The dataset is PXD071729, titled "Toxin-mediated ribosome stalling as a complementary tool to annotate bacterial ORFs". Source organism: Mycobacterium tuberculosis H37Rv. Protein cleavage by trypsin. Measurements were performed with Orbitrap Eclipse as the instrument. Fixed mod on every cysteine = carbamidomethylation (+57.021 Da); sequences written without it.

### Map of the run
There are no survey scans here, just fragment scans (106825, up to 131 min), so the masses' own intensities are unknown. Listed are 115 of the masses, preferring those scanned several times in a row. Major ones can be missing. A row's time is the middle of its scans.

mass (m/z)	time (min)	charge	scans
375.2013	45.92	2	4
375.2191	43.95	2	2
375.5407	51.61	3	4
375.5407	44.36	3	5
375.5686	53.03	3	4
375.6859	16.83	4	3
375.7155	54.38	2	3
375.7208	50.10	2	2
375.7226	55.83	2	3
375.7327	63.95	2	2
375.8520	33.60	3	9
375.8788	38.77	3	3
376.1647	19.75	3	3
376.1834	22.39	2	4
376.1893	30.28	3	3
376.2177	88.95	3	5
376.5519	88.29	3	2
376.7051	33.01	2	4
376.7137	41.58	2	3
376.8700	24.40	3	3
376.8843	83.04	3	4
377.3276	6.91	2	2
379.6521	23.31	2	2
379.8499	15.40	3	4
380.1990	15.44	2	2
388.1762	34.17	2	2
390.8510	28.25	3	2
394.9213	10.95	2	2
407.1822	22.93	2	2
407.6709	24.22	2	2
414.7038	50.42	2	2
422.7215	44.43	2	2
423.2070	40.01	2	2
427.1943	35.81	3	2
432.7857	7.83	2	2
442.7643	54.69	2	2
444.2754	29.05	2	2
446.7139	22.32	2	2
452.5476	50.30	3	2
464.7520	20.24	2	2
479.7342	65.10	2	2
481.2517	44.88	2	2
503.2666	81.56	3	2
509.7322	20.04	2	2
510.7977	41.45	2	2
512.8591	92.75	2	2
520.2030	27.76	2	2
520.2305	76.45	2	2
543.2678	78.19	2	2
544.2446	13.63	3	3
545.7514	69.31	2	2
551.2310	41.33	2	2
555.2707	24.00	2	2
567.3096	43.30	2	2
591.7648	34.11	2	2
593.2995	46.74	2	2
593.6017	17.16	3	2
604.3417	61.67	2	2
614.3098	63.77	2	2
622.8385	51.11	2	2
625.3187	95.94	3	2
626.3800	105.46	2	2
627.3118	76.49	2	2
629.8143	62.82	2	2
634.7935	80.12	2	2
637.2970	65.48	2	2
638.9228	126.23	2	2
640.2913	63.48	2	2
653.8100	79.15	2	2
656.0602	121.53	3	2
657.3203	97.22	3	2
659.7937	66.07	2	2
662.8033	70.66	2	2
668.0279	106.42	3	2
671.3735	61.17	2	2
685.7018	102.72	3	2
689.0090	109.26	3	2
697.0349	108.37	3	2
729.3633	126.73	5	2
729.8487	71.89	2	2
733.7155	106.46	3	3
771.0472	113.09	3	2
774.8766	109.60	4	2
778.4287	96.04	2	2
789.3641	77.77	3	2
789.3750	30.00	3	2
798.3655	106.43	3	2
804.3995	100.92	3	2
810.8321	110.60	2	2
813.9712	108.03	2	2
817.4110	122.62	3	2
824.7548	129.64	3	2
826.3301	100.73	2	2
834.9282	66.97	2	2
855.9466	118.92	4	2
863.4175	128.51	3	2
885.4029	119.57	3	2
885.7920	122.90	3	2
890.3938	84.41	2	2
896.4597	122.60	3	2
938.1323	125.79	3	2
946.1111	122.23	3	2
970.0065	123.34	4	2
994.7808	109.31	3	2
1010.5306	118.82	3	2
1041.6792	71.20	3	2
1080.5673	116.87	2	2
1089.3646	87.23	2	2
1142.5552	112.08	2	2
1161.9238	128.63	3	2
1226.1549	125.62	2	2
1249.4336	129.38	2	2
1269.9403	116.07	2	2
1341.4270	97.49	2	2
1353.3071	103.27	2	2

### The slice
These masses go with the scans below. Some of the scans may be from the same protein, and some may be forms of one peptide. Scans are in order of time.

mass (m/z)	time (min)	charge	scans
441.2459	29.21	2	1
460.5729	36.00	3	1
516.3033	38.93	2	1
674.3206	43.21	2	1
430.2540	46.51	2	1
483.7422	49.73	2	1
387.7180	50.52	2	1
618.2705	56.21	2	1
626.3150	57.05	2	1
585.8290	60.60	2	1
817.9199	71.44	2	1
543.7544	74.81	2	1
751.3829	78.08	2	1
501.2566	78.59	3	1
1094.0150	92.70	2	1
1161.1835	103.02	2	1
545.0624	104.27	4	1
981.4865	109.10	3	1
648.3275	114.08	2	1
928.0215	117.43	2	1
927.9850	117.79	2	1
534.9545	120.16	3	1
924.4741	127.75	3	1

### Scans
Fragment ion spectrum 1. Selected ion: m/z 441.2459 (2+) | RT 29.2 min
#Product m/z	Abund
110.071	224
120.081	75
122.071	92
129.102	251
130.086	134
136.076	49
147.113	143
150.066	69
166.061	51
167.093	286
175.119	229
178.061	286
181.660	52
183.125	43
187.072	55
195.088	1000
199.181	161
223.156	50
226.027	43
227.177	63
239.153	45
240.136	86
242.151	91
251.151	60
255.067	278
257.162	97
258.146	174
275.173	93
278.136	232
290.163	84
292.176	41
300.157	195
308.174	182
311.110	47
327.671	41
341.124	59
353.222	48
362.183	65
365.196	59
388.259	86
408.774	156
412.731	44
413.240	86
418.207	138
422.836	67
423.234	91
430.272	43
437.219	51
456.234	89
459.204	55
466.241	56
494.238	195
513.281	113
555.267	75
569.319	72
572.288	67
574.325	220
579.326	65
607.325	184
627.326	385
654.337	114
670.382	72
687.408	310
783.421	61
Putative IDs: {"GHLGELQK": 0.99}
Source protein: Sec-independent protein translocase protein TatB (tatB, P9WG99)
Ion assignments: 110.07 (immonium H), 129.10 (y1-H2O), 130.09 (y1-NH3), 147.11 (y1), 167.09 (a2), 187.07 (int. GE), 195.09 (b2), 223.16 (int. HL-CO), 242.15 (int. LQ), 251.15 (int. HL), 257.16 (y2-H2O), 258.15 (y2-NH3), 275.17 (y2), 290.16 (b3-H2O), 300.16 (int. LGE), 308.17 (b3), 365.20 (b4), 388.26 (y3), 412.73 (y7^2+), 413.24 (int. LGEL), 437.22 (int. HLGE), 466.24 (a5), 494.24 (b5), 574.33 (y5), 579.33 (a6), 607.33 (b6), 670.38 (y6-NH3), 687.41 (y6)

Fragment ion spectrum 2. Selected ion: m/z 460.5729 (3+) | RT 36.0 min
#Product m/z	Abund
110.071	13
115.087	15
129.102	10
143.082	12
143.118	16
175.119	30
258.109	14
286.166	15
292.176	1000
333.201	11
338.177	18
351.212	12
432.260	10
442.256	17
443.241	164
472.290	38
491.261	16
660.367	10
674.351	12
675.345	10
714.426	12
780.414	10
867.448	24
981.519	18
Putative IDs: {"AAADALSNGHPVTR": 0.90}
Source protein: Glycerol-3-phosphate acyltransferase (plsB, P9WI61)
Ion assignments: 110.07 (immonium H), 115.09 (a2), 143.08 (b2), 175.12 (y1), 472.29 (y4), 780.41 (y7), 867.45 (y8)

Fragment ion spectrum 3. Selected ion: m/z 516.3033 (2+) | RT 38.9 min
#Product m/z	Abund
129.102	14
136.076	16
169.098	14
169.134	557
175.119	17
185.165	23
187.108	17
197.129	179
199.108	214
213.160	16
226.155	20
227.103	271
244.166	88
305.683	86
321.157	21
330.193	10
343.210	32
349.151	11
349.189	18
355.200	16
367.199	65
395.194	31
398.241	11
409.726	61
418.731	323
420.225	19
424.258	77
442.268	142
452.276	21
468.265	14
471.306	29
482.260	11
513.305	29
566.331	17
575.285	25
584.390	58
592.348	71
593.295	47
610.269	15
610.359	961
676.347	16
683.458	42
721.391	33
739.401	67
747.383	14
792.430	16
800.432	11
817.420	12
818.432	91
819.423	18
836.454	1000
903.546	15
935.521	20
Putative IDs: {"GAGYVLKPAR": 0.90}
Source protein: Probable transcriptional regulatory protein TcrX (tcrX, O69730)
Ion assignments: 136.08 (immonium Y), 175.12 (y1), 321.16 (a4), 343.21 (y3), 349.15 (b4), 452.28 (y8^2+), 471.31 (y4), 584.39 (y5), 683.46 (y6), 903.55 (y8)

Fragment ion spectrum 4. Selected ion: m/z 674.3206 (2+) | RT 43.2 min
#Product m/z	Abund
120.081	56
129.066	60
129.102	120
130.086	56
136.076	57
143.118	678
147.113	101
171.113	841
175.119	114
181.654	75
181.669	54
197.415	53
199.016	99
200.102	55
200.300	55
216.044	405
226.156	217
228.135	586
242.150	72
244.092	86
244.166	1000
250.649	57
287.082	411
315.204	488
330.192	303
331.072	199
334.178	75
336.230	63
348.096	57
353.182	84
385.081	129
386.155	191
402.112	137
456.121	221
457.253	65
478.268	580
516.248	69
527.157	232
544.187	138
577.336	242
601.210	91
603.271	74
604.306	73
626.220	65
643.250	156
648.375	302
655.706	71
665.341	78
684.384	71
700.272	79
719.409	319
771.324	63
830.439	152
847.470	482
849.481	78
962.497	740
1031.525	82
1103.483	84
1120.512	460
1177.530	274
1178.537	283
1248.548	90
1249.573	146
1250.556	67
Putative IDs: not identified

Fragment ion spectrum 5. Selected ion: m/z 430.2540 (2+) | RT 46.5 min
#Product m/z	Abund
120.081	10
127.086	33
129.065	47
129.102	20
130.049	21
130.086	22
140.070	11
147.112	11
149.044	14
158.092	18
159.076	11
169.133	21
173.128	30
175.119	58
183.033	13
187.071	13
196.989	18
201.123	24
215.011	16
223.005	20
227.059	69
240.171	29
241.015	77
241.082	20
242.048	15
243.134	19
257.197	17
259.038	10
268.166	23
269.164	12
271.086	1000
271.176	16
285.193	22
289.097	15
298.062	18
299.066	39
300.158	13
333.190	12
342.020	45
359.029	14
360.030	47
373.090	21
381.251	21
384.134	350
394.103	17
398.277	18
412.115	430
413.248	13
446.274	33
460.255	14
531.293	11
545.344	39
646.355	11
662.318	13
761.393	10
Putative IDs: {"GGSLVITGR": 0.90}
Source protein: Hydrophilic compounds import ATP-binding/permease protein BacA (bacA, P9WQI9)
Ion assignments: 158.09 (y1-NH3), 175.12 (y1), 333.19 (y3), 446.27 (y4), 545.34 (y5)

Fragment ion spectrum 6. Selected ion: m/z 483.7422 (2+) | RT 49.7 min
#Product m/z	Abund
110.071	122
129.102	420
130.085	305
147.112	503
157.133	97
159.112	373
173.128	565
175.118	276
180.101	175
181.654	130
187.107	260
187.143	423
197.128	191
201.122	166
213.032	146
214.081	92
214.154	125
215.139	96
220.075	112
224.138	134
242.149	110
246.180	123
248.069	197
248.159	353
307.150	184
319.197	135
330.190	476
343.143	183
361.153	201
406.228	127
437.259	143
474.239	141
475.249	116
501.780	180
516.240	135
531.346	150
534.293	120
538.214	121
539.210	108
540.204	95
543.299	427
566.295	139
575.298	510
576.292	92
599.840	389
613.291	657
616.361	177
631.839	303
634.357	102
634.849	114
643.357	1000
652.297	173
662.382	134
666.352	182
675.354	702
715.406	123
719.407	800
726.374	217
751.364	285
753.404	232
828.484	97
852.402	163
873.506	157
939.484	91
Putative IDs: {"SCGMTAIVK": 0.99}
Source protein: Phosphopantetheine adenylyltransferase (coaD, P9WPA5)
Ion assignments: 129.10 (y1-H2O), 130.09 (y1-NH3), 147.11 (y1), 220.08 (a2), 246.18 (y2), 248.07 (b2), 531.35 (y5), 662.38 (y6), 719.41 (y7)

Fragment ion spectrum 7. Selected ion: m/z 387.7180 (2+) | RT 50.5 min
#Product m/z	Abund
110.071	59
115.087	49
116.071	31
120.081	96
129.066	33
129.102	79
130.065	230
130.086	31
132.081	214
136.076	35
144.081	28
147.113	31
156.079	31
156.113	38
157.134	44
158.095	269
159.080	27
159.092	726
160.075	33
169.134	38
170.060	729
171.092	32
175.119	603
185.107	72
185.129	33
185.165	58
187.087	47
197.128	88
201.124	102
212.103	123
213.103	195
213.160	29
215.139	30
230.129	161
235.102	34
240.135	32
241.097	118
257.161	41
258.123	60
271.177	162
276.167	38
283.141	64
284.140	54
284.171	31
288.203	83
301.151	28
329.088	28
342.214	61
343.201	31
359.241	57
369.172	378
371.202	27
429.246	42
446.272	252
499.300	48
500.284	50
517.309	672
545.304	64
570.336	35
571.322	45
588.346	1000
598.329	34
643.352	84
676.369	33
Putative IDs: {"WAASALR": 0.99}
Source protein: Sec-independent protein translocase protein TatB (tatB, P9WG99)
Ion assignments: 157.13 (int. AL-CO), 158.10 (y1-NH3), 159.09 (immonium W), 175.12 (y1), 185.13 (int. AL), 230.13 (a2), 258.12 (b2), 271.18 (y2-NH3), 288.20 (y2), 301.15 (int. AASA), 342.21 (y3-NH3), 359.24 (y3), 429.25 (y4-NH3), 446.27 (y4), 499.30 (y5-H2O), 500.28 (y5-NH3), 517.31 (y5), 570.34 (y6-H2O), 571.32 (y6-NH3), 588.35 (y6)

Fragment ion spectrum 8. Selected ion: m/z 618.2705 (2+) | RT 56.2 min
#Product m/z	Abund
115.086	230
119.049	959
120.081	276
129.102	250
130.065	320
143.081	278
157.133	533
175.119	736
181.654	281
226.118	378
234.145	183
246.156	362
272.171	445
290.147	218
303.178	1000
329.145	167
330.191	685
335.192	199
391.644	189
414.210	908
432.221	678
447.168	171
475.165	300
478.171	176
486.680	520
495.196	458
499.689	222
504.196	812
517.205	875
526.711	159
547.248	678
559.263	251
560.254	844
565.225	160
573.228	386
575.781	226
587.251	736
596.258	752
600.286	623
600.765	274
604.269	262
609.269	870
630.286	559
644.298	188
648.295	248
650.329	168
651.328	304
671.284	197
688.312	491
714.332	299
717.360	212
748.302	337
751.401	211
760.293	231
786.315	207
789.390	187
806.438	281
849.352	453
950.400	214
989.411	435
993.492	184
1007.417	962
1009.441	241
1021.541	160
Putative IDs: {"LGM(+15.99)QNEDQER": 0.45}
Source protein: Uncharacterized protein (ERS007657_00776, A0A0T9EII2), if the peptide is right
Ion assignments: 175.12 (y1), 414.21 (y3-H2O), 432.22 (y3), 547.25 (y4), 560.25 (b5), 609.27 (prec-H2O^2+), 671.28 (b6-H2O), 786.32 (b7-H2O)

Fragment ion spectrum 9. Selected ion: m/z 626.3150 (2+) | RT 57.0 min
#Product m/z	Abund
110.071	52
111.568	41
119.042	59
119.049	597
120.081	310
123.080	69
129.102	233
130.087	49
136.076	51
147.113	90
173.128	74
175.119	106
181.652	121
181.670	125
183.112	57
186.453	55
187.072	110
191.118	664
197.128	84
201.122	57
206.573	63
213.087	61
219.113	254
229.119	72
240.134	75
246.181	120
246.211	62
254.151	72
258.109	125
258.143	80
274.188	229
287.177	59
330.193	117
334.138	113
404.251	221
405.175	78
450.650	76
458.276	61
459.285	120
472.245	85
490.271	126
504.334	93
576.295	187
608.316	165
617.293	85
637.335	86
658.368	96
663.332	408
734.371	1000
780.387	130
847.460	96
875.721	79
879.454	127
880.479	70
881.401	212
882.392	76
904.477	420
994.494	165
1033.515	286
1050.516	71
Putative IDs: {"AFEGIASGDGTVK": 0.99}
Source protein: Hydrophilic compounds import ATP-binding/permease protein BacA (bacA, P9WQI9)
Ion assignments: 120.08 (immonium F), 129.10 (y1-H2O), 130.09 (y1-NH3), 147.11 (y1), 173.13 (int. TV-CO), 183.11 (int. TV-H2O), 187.07 (int. EG), 191.12 (a2), 201.12 (int. TV), 219.11 (b2), 240.13 (int. GTV-H2O), 246.18 (y2), 258.14 (int. GTV), 334.14 (int. FEG), 404.25 (y4), 405.18 (b4), 576.30 (y6), 663.33 (y7), 734.37 (y8), 847.46 (y9), 904.48 (y10), 1033.52 (y11)

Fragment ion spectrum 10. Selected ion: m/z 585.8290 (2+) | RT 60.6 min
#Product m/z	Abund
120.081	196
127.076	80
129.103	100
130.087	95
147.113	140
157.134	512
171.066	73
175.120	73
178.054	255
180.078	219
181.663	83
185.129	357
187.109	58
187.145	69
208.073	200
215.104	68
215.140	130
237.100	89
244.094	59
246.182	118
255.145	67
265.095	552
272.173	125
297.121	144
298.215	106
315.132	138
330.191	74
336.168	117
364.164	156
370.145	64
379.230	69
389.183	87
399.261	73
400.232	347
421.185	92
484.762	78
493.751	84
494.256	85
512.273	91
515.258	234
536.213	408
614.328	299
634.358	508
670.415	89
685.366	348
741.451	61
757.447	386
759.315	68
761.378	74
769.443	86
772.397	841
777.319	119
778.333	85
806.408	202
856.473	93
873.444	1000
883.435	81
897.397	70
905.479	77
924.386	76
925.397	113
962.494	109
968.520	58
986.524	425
Putative IDs: {"ALLTSAVDQPR": 0.99}
Source protein: OXPP cycle protein OpcA (opcA, O06813)
Ion assignments: 157.13 (a2), 175.12 (y1), 185.13 (b2), 187.11 (int. VD-CO), 187.15 (int. LT-CO), 215.10 (int. VD), 215.14 (int. LT), 244.09 (int. DQ), 255.15 (y2-NH3), 272.17 (y2), 298.22 (b3), 399.26 (b4), 400.23 (y3), 484.76 (y9-H2O^2+), 515.26 (y4), 614.33 (y5), 685.37 (y6), 772.40 (y7), 873.44 (y8), 968.52 (y9-H2O), 986.52 (y9)

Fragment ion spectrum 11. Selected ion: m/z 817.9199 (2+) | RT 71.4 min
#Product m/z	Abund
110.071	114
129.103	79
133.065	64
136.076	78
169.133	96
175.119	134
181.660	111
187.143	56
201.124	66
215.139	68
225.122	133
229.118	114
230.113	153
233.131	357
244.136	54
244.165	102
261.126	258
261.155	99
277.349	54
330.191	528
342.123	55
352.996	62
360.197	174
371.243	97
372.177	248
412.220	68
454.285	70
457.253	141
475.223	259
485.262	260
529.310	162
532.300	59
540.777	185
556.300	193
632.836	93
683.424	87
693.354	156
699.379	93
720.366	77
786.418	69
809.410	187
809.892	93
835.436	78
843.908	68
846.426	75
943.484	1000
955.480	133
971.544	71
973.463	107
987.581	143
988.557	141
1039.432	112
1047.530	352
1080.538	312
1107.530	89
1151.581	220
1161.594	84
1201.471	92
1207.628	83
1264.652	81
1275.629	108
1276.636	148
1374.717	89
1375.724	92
Putative IDs: {"M(+15.99)IVDLPDTTTTAVNK": 0.99}
Source protein: OXPP cycle protein OpcA (opcA, O06813)
Ion assignments: 129.10 (y1-H2O), 233.13 (a2), 261.13 (b2), 261.16 (y2), 360.20 (b3), 475.22 (b4), 532.30 (y5), 809.41 (prec-NH3^2+), 835.44 (y8), 1047.53 (y10), 1275.63 (b12), 1276.64 (b12 M+1), 1374.72 (y13), 1375.72 (y13 M+1)

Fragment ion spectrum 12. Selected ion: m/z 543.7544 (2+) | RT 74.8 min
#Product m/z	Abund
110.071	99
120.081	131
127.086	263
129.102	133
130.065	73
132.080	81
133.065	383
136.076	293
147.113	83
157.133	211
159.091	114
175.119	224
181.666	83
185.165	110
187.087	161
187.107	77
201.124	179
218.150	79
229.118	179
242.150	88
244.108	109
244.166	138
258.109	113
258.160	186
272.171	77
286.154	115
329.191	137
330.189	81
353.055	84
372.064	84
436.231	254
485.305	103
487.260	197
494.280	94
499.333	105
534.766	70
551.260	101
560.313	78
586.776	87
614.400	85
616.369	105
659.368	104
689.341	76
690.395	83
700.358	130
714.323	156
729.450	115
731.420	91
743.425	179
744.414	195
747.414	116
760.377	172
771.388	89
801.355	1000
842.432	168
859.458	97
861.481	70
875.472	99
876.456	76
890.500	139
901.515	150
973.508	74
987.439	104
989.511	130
Putative IDs: {"VWSYDFGGR": 0.99}
Source protein: Probable transcriptional regulatory protein TcrX (tcrX, O69730)
Ion assignments: 120.08 (immonium F), 136.08 (immonium Y), 159.09 (immonium W), 175.12 (y1), 258.16 (a2), 286.15 (b2), 436.23 (y4), 551.26 (y5), 714.32 (y6), 801.36 (y7), 987.44 (y8)

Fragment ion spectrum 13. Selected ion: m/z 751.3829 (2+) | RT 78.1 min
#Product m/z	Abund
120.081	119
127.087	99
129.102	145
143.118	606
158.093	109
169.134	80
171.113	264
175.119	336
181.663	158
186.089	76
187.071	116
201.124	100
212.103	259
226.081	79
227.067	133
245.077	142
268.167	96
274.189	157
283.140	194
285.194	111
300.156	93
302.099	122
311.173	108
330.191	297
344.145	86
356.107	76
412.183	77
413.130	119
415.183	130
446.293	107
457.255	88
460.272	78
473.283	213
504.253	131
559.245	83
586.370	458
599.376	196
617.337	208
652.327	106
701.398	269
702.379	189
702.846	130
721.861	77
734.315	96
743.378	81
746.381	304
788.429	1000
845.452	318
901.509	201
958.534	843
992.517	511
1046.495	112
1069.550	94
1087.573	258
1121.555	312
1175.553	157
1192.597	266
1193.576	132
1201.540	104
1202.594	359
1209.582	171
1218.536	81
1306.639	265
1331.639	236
Putative IDs: {"AVEDEGLSDLAQVR": 0.99}
Source protein: Probable fatty acid methyltransferase Rv3720 (Rv3720, O69687)
Ion assignments: 143.12 (a2), 158.09 (y1-NH3), 171.11 (b2), 175.12 (y1), 187.07 (int. EG), 201.12 (int. LS), 227.07 (int. ED-H2O), 245.08 (int. ED), 274.19 (y2), 300.16 (b3), 302.10 (int. DEG), 344.15 (int. VED), 415.18 (b4), 473.28 (y4), 586.37 (y5), 701.40 (y6), 788.43 (y7), 901.51 (y8), 958.53 (y9), 1087.57 (y10), 1202.59 (y11), 1331.64 (y12)
Likely co-fragmented peptide: VPNAEFVELSNAGR (2+), giving 311.17 (b3), 504.25 (y5), 617.34 (y6), 746.38 (y7), 845.45 (y8), 992.52 (y9), 1121.56 (y10), 1192.60 (y11), 1306.64 (y12)

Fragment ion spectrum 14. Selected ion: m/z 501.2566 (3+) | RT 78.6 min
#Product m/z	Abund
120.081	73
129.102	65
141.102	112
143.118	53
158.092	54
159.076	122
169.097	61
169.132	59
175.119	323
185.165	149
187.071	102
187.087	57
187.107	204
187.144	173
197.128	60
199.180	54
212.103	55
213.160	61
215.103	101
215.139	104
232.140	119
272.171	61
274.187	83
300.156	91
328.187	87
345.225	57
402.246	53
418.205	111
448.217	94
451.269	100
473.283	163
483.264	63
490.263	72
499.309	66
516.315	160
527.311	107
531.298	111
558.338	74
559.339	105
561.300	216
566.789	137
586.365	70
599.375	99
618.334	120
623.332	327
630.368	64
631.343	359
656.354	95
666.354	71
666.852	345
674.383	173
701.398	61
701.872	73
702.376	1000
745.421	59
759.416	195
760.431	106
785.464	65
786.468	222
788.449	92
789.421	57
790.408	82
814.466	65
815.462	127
Same neutral mass as scan 13, in a different charge state. The peaks in common include scan 13's b3, y1, y2, y4, y5 and y6.
Putative IDs: {"AVEDEGLSDLAQVR": 0.90}
Source protein: Probable fatty acid methyltransferase Rv3720 (Rv3720, O69687)
Ion assignments: 143.12 (a2), 158.09 (y1-NH3), 175.12 (y1), 274.19 (y2), 300.16 (b3), 402.25 (y3), 473.28 (y4), 586.37 (y5), 701.40 (y6)
Likely co-fragmented peptide: DVLLLTDGR (2+), giving 215.10 (b2), 232.14 (y2), 328.19 (b3), 448.22 (y4), 561.30 (y5), 674.38 (y6)

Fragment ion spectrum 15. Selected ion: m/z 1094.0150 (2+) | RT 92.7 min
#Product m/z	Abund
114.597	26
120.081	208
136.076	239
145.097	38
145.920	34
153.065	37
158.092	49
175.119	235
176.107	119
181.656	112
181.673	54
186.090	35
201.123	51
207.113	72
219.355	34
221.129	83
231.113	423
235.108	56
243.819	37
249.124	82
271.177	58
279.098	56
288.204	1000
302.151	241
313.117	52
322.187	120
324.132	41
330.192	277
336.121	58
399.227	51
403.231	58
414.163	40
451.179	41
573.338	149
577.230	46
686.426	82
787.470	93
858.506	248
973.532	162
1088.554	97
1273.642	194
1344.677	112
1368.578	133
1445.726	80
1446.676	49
Putative IDs: {"FTAYDGSTAGQDDATLGLDLR": 0.99}
Source protein: Probable fatty acid methyltransferase Rv3720 (Rv3720, O69687)
Ion assignments: 120.08 (immonium F), 136.08 (immonium Y), 158.09 (y1-NH3), 175.12 (y1), 207.11 (int. AY-CO), 221.13 (a2), 231.11 (b2-H2O), 235.11 (int. AY), 249.12 (b2), 271.18 (y2-NH3), 279.10 (int. YD), 288.20 (y2), 302.15 (b3-H2O), 336.12 (int. YDG), 399.23 (int. LGLD), 403.23 (y3), 573.34 (y5), 686.43 (y6), 787.47 (y7), 858.51 (y8), 973.53 (y9), 1088.55 (y10), 1273.64 (y12), 1344.68 (y13), 1445.73 (y14)

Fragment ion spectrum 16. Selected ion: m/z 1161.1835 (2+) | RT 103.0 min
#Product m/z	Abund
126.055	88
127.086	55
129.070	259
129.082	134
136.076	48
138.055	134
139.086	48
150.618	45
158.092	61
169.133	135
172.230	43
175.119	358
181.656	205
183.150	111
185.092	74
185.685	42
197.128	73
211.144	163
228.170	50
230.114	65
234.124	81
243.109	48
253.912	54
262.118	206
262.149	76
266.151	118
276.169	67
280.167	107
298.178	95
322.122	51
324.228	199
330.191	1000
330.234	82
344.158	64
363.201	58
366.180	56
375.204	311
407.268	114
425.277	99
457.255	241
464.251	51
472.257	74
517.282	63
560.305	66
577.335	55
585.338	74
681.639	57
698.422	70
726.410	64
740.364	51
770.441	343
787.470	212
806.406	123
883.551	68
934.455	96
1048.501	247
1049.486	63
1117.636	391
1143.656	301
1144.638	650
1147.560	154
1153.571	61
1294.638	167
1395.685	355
Putative IDs: no confident match

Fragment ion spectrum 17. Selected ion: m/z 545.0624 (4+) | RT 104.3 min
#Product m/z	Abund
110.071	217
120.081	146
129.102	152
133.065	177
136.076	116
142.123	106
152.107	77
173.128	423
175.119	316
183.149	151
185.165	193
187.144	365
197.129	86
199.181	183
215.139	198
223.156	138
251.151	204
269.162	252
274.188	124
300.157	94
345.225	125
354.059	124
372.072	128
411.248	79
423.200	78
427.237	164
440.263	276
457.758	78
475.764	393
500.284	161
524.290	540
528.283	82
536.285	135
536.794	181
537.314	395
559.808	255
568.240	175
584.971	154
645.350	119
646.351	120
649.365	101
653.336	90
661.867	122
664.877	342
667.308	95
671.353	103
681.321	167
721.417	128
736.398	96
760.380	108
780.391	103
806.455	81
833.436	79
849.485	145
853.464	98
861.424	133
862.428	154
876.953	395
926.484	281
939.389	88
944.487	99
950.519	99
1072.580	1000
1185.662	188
Putative IDs: {"SIGVEHILPIAPPPQEARPR": 0.90}
Source protein: Probable fatty acid methyltransferase Rv3720 (Rv3720, O69687)
Ion assignments: 110.07 (immonium H), 173.13 (a2), 175.12 (y1), 411.25 (y3-NH3), 423.20 (int. GVEH), 427.24 (y7^2+), 475.76 (y8^2+), 524.29 (y9^2+), 559.81 (y10^2+), 664.88 (y12^2+), 721.42 (y13^2+), 736.40 (b7), 849.49 (b8), 853.46 (y7), 950.52 (y8)
Likely co-fragmented peptide: HLYGTVVTDFSHVR (3+), giving 251.15 (b2), 274.19 (y2), 645.35 (y5), 671.35 (b6), 760.38 (y6), 861.42 (y7)

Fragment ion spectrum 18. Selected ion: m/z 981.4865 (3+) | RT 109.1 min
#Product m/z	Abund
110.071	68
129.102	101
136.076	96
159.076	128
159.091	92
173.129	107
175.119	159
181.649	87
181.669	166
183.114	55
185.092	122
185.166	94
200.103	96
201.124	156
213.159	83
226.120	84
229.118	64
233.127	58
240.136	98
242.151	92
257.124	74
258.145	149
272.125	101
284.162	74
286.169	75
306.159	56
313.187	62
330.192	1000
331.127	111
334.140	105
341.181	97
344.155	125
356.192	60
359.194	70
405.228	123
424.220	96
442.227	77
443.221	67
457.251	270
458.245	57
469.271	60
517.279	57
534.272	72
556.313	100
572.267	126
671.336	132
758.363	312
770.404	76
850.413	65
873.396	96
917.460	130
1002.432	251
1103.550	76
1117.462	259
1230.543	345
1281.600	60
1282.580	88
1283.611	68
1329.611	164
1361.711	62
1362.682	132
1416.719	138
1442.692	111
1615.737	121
Putative IDs: {"TGVTTVDSGAQLVVGDLVLDEDSHEVMR": 0.99}
Source protein: Probable transcriptional regulatory protein TcrX (tcrX, O69730)
Ion assignments: 110.07 (immonium H), 159.08 (b2), 175.12 (y1), 240.14 (b3-H2O), 257.12 (int. GAQ), 258.15 (b3), 272.13 (int. VGD), 306.16 (y2), 313.19 (int. AQL), 331.13 (int. DSGA), 341.18 (b4-H2O), 344.16 (int. SGAQ), 359.19 (b4), 405.23 (y3), 442.23 (b5-H2O), 534.27 (y4), 671.34 (y5), 758.36 (y6), 873.40 (y7), 1002.43 (y8), 1117.46 (y9), 1230.54 (y10), 1329.61 (y11), 1442.69 (y12)

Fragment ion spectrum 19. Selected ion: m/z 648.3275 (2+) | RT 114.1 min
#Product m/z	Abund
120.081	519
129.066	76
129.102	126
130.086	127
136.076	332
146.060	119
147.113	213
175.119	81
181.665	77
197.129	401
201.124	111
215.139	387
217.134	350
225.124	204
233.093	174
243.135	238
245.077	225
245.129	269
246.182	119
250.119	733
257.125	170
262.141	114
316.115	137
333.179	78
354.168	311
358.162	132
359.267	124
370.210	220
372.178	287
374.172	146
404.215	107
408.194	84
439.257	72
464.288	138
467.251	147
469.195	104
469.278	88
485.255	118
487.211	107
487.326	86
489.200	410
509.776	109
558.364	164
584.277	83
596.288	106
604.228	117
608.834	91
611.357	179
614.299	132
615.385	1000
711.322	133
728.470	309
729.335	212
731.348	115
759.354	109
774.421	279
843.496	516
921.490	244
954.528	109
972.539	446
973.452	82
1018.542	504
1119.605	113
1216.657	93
Putative IDs: {"NYPFYFGFLK": 0.99}
Source protein: Probable fatty acid methyltransferase Rv3720 (Rv3720, O69687)
Ion assignments: 120.08 (immonium F), 129.10 (y1-H2O), 130.09 (y1-NH3), 136.08 (immonium Y), 147.11 (y1), 250.12 (a2), 408.19 (int. YPF), 464.29 (y4), 509.78 (y8^2+), 611.36 (y5), 759.35 (int. PFYFGF), 774.42 (y6), 921.49 (y7), 1018.54 (y8)
Likely co-fragmented peptide: EIELEDPFEDLGAQLVK (3+), giving 243.14 (b2), 246.18 (y2), 359.27 (y3), 372.18 (b3), 487.33 (y4), 558.36 (y5), 615.39 (y6), 728.47 (y7), 729.34 (b6), 843.50 (y8), 972.54 (y9), 973.45 (b8), 1119.61 (y10), 1216.66 (y11)

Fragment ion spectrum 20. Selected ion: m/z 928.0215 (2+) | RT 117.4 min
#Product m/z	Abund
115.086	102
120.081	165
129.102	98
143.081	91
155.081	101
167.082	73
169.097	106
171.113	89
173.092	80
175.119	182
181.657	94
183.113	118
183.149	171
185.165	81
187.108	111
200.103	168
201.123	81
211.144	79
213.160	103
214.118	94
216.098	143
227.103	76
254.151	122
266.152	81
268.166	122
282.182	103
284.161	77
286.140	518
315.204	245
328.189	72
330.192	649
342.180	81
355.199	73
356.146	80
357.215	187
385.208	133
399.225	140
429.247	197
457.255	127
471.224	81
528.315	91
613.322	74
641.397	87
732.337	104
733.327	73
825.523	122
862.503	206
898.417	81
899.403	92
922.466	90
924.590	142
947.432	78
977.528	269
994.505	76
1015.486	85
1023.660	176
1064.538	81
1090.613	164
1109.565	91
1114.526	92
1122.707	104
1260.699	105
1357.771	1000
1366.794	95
Putative IDs: {"AAAQFDEVVVAILVNPAK": 0.99}
Source protein: Phosphopantetheine adenylyltransferase (coaD, P9WPA5)
Ion assignments: 115.09 (a2), 120.08 (immonium F), 129.10 (y1-H2O), 143.08 (b2), 201.12 (y2-NH3), 214.12 (b3), 315.20 (y3), 328.19 (int. EVV), 342.18 (b4), 429.25 (y4), 528.32 (y5), 641.40 (y6), 733.33 (b7), 825.52 (y8), 924.59 (y9), 1023.66 (y10), 1366.79 (y13)

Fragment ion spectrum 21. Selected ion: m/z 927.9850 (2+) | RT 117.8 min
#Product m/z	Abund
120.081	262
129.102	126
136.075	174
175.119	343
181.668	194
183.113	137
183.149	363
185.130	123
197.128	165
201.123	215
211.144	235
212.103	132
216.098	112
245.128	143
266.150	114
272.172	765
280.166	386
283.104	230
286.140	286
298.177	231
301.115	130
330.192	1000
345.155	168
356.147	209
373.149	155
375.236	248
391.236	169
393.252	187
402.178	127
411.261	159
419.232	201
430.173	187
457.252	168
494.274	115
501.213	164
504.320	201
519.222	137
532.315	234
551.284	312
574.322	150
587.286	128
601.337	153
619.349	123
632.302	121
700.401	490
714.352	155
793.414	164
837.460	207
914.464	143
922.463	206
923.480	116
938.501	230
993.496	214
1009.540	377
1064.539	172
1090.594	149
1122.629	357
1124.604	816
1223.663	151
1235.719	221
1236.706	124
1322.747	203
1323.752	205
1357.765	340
Putative IDs: {"EGNFALVPLSLYFAEGK": 0.90}
Source protein: SsrA-binding protein (smpB, P9WGD3)
Ion assignments: 120.08 (immonium F), 129.10 (y1-H2O), 136.08 (immonium Y), 280.17 (int. PLS-H2O), 283.10 (b3-H2O), 298.18 (int. PLS), 301.12 (b3), 411.26 (int. PLSL), 430.17 (b4-H2O), 501.21 (b5-H2O), 519.22 (b5), 551.28 (y5), 574.32 (int. PLSLY), 632.30 (b6), 714.35 (y6), 914.46 (y8), 1009.54 (y9-H2O), 1124.60 (y10), 1223.66 (y11)

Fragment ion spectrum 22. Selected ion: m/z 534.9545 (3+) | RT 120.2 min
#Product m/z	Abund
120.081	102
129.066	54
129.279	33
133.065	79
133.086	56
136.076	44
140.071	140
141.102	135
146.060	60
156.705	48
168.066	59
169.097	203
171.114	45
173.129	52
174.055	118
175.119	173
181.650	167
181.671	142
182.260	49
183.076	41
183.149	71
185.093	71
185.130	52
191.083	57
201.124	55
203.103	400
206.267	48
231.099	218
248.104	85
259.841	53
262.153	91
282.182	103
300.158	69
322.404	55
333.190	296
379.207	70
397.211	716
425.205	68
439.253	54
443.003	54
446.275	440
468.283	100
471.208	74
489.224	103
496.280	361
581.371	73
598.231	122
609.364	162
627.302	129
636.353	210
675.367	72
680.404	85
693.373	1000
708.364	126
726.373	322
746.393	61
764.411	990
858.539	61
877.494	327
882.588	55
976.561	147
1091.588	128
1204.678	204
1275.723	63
Putative IDs: {"TEPALDVLAGW(+3.99)LASR": 0.90}
Source protein: OXPP cycle protein OpcA (opcA, O06813)
Ion assignments: 129.07 (int. AG), 141.10 (int. PA-CO), 169.10 (int. PA), 175.12 (y1), 185.13 (int. AL), 203.10 (a2), 231.10 (b2), 248.10 (int. GW(+3.99)), 262.15 (y2), 282.18 (int. PAL), 300.16 (a3), 333.19 (y3), 397.21 (int. PALD), 439.25 (y8^2+), 446.28 (y4), 496.28 (int. PALDV), 609.36 (int. PALDVL), 627.30 (b6), 636.35 (y5), 675.37 (y6-H2O), 693.37 (y6), 708.36 (b7-H2O), 726.37 (b7), 746.39 (y7-H2O), 764.41 (y7), 877.49 (y8), 976.56 (y9), 1091.59 (y10), 1204.68 (y11), 1275.72 (y12)

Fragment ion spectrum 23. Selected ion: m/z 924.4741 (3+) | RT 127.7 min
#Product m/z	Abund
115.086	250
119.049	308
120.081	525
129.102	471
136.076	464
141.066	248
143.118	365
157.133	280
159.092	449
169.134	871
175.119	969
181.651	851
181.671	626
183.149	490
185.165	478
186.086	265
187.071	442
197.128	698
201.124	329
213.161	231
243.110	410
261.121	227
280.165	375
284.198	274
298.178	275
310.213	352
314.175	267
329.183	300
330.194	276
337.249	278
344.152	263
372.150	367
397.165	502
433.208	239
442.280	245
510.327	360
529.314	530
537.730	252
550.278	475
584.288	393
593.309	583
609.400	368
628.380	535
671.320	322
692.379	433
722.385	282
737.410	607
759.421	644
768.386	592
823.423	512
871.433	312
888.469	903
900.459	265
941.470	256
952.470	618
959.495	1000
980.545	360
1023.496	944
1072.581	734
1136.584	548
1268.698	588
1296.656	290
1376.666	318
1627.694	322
Putative IDs: {"ADGQPVTVLVVDDEPVLAEMVSM(+15.99)ALR selected as M+1": 0.90}
Source protein: Probable transcriptional regulatory protein TcrX (tcrX, O69730)
Ion assignments: 175.12 (y1), 187.07 (b2), 280.17 (int. PVT-H2O), 284.20 (int. VLA), 298.18 (int. PVT), 310.21 (int. PVL), 372.15 (b4), 442.28 (y4-CH4SO), 510.33 (int. PVTVL), 529.31 (y5-CH4SO), 593.31 (y5), 609.40 (int. PVTVLV), 628.38 (y6-CH4SO), 692.38 (y6), 722.39 (y13-H2O^2+), 759.42 (y7-CH4SO), 768.39 (b8), 823.42 (y7), 888.47 (y8-CH4SO), 900.46 (y25^3+), 952.47 (y8), 959.50 (y9-CH4SO), 980.55 (b10), 1023.50 (y9), 1072.58 (y10-CH4SO), 1136.58 (y10), 1268.70 (y12-CH4SO)

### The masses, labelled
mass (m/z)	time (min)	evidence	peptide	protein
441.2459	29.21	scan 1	GHLGELQK	tatB
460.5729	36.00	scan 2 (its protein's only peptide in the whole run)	AAADALSNGHPVTR	plsB (rests on one peptide)
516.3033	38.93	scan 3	GAGYVLKPAR	tcrX
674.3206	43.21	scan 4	unknown	-
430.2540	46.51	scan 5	GGSLVITGR	bacA
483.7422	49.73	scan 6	SCGMTAIVK	coaD
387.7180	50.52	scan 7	WAASALR	tatB
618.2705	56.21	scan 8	LGM(+15.99)QNEDQER (only a guess)	Uncharacterized protein (A0A0T9EII2), if the peptide is right
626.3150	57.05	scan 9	AFEGIASGDGTVK	bacA
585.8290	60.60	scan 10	ALLTSAVDQPR	opcA
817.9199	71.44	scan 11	M(+15.99)IVDLPDTTTTAVNK	opcA
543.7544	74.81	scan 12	VWSYDFGGR	tcrX
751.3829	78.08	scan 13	AVEDEGLSDLAQVR	Rv3720
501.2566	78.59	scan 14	AVEDEGLSDLAQVR	Rv3720
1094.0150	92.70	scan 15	FTAYDGSTAGQDDATLGLDLR	Rv3720
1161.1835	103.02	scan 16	unknown	-
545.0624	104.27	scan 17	SIGVEHILPIAPPPQEARPR	Rv3720
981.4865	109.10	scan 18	TGVTTVDSGAQLVVGDLVLDEDSHEVMR	tcrX
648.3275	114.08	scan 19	NYPFYFGFLK	Rv3720
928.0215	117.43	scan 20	AAAQFDEVVVAILVNPAK	coaD
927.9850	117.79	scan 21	EGNFALVPLSLYFAEGK	smpB
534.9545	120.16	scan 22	TEPALDVLAGW(+3.99)LASR	opcA
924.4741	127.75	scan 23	ADGQPVTVLVVDDEPVLAEMVSM(+15.99)ALR selected as M+1	tcrX

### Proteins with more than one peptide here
- Scans 1 and 7: 2 peptides of Sec-independent protein translocase protein TatB (tatB, P9WG99). These scans cover residues 32-38 and 64-71 of its 131 residues.
- Scans 3, 12, 18 and 23: 4 peptides of Probable transcriptional regulatory protein TcrX (tcrX, O69730). These scans cover residues 4-29, 127-154, 189-197 and 225-234 of its 234 residues.
- Scans 5 and 9: 2 peptides of Hydrophilic compounds import ATP-binding/permease protein BacA (bacA, P9WQI9). These scans cover residues 102-114 and 453-461 of its 639 residues.
- Scans 6 and 20: 2 peptides of Phosphopantetheine adenylyltransferase (coaD, P9WPA5). These scans cover residues 24-41 and 79-87 of its 161 residues.
- Scans 10, 11 and 22: 3 peptides of OXPP cycle protein OpcA (opcA, O06813). These scans cover residues 1-15, 182-192 and 206-220 of its 303 residues.
- Scans 13, 14, 15, 17 and 19: 4 peptides of Probable fatty acid methyltransferase Rv3720 (Rv3720, O69687). These scans cover residues 25-45, 108-127, 239-252 and 280-289 of its 427 residues.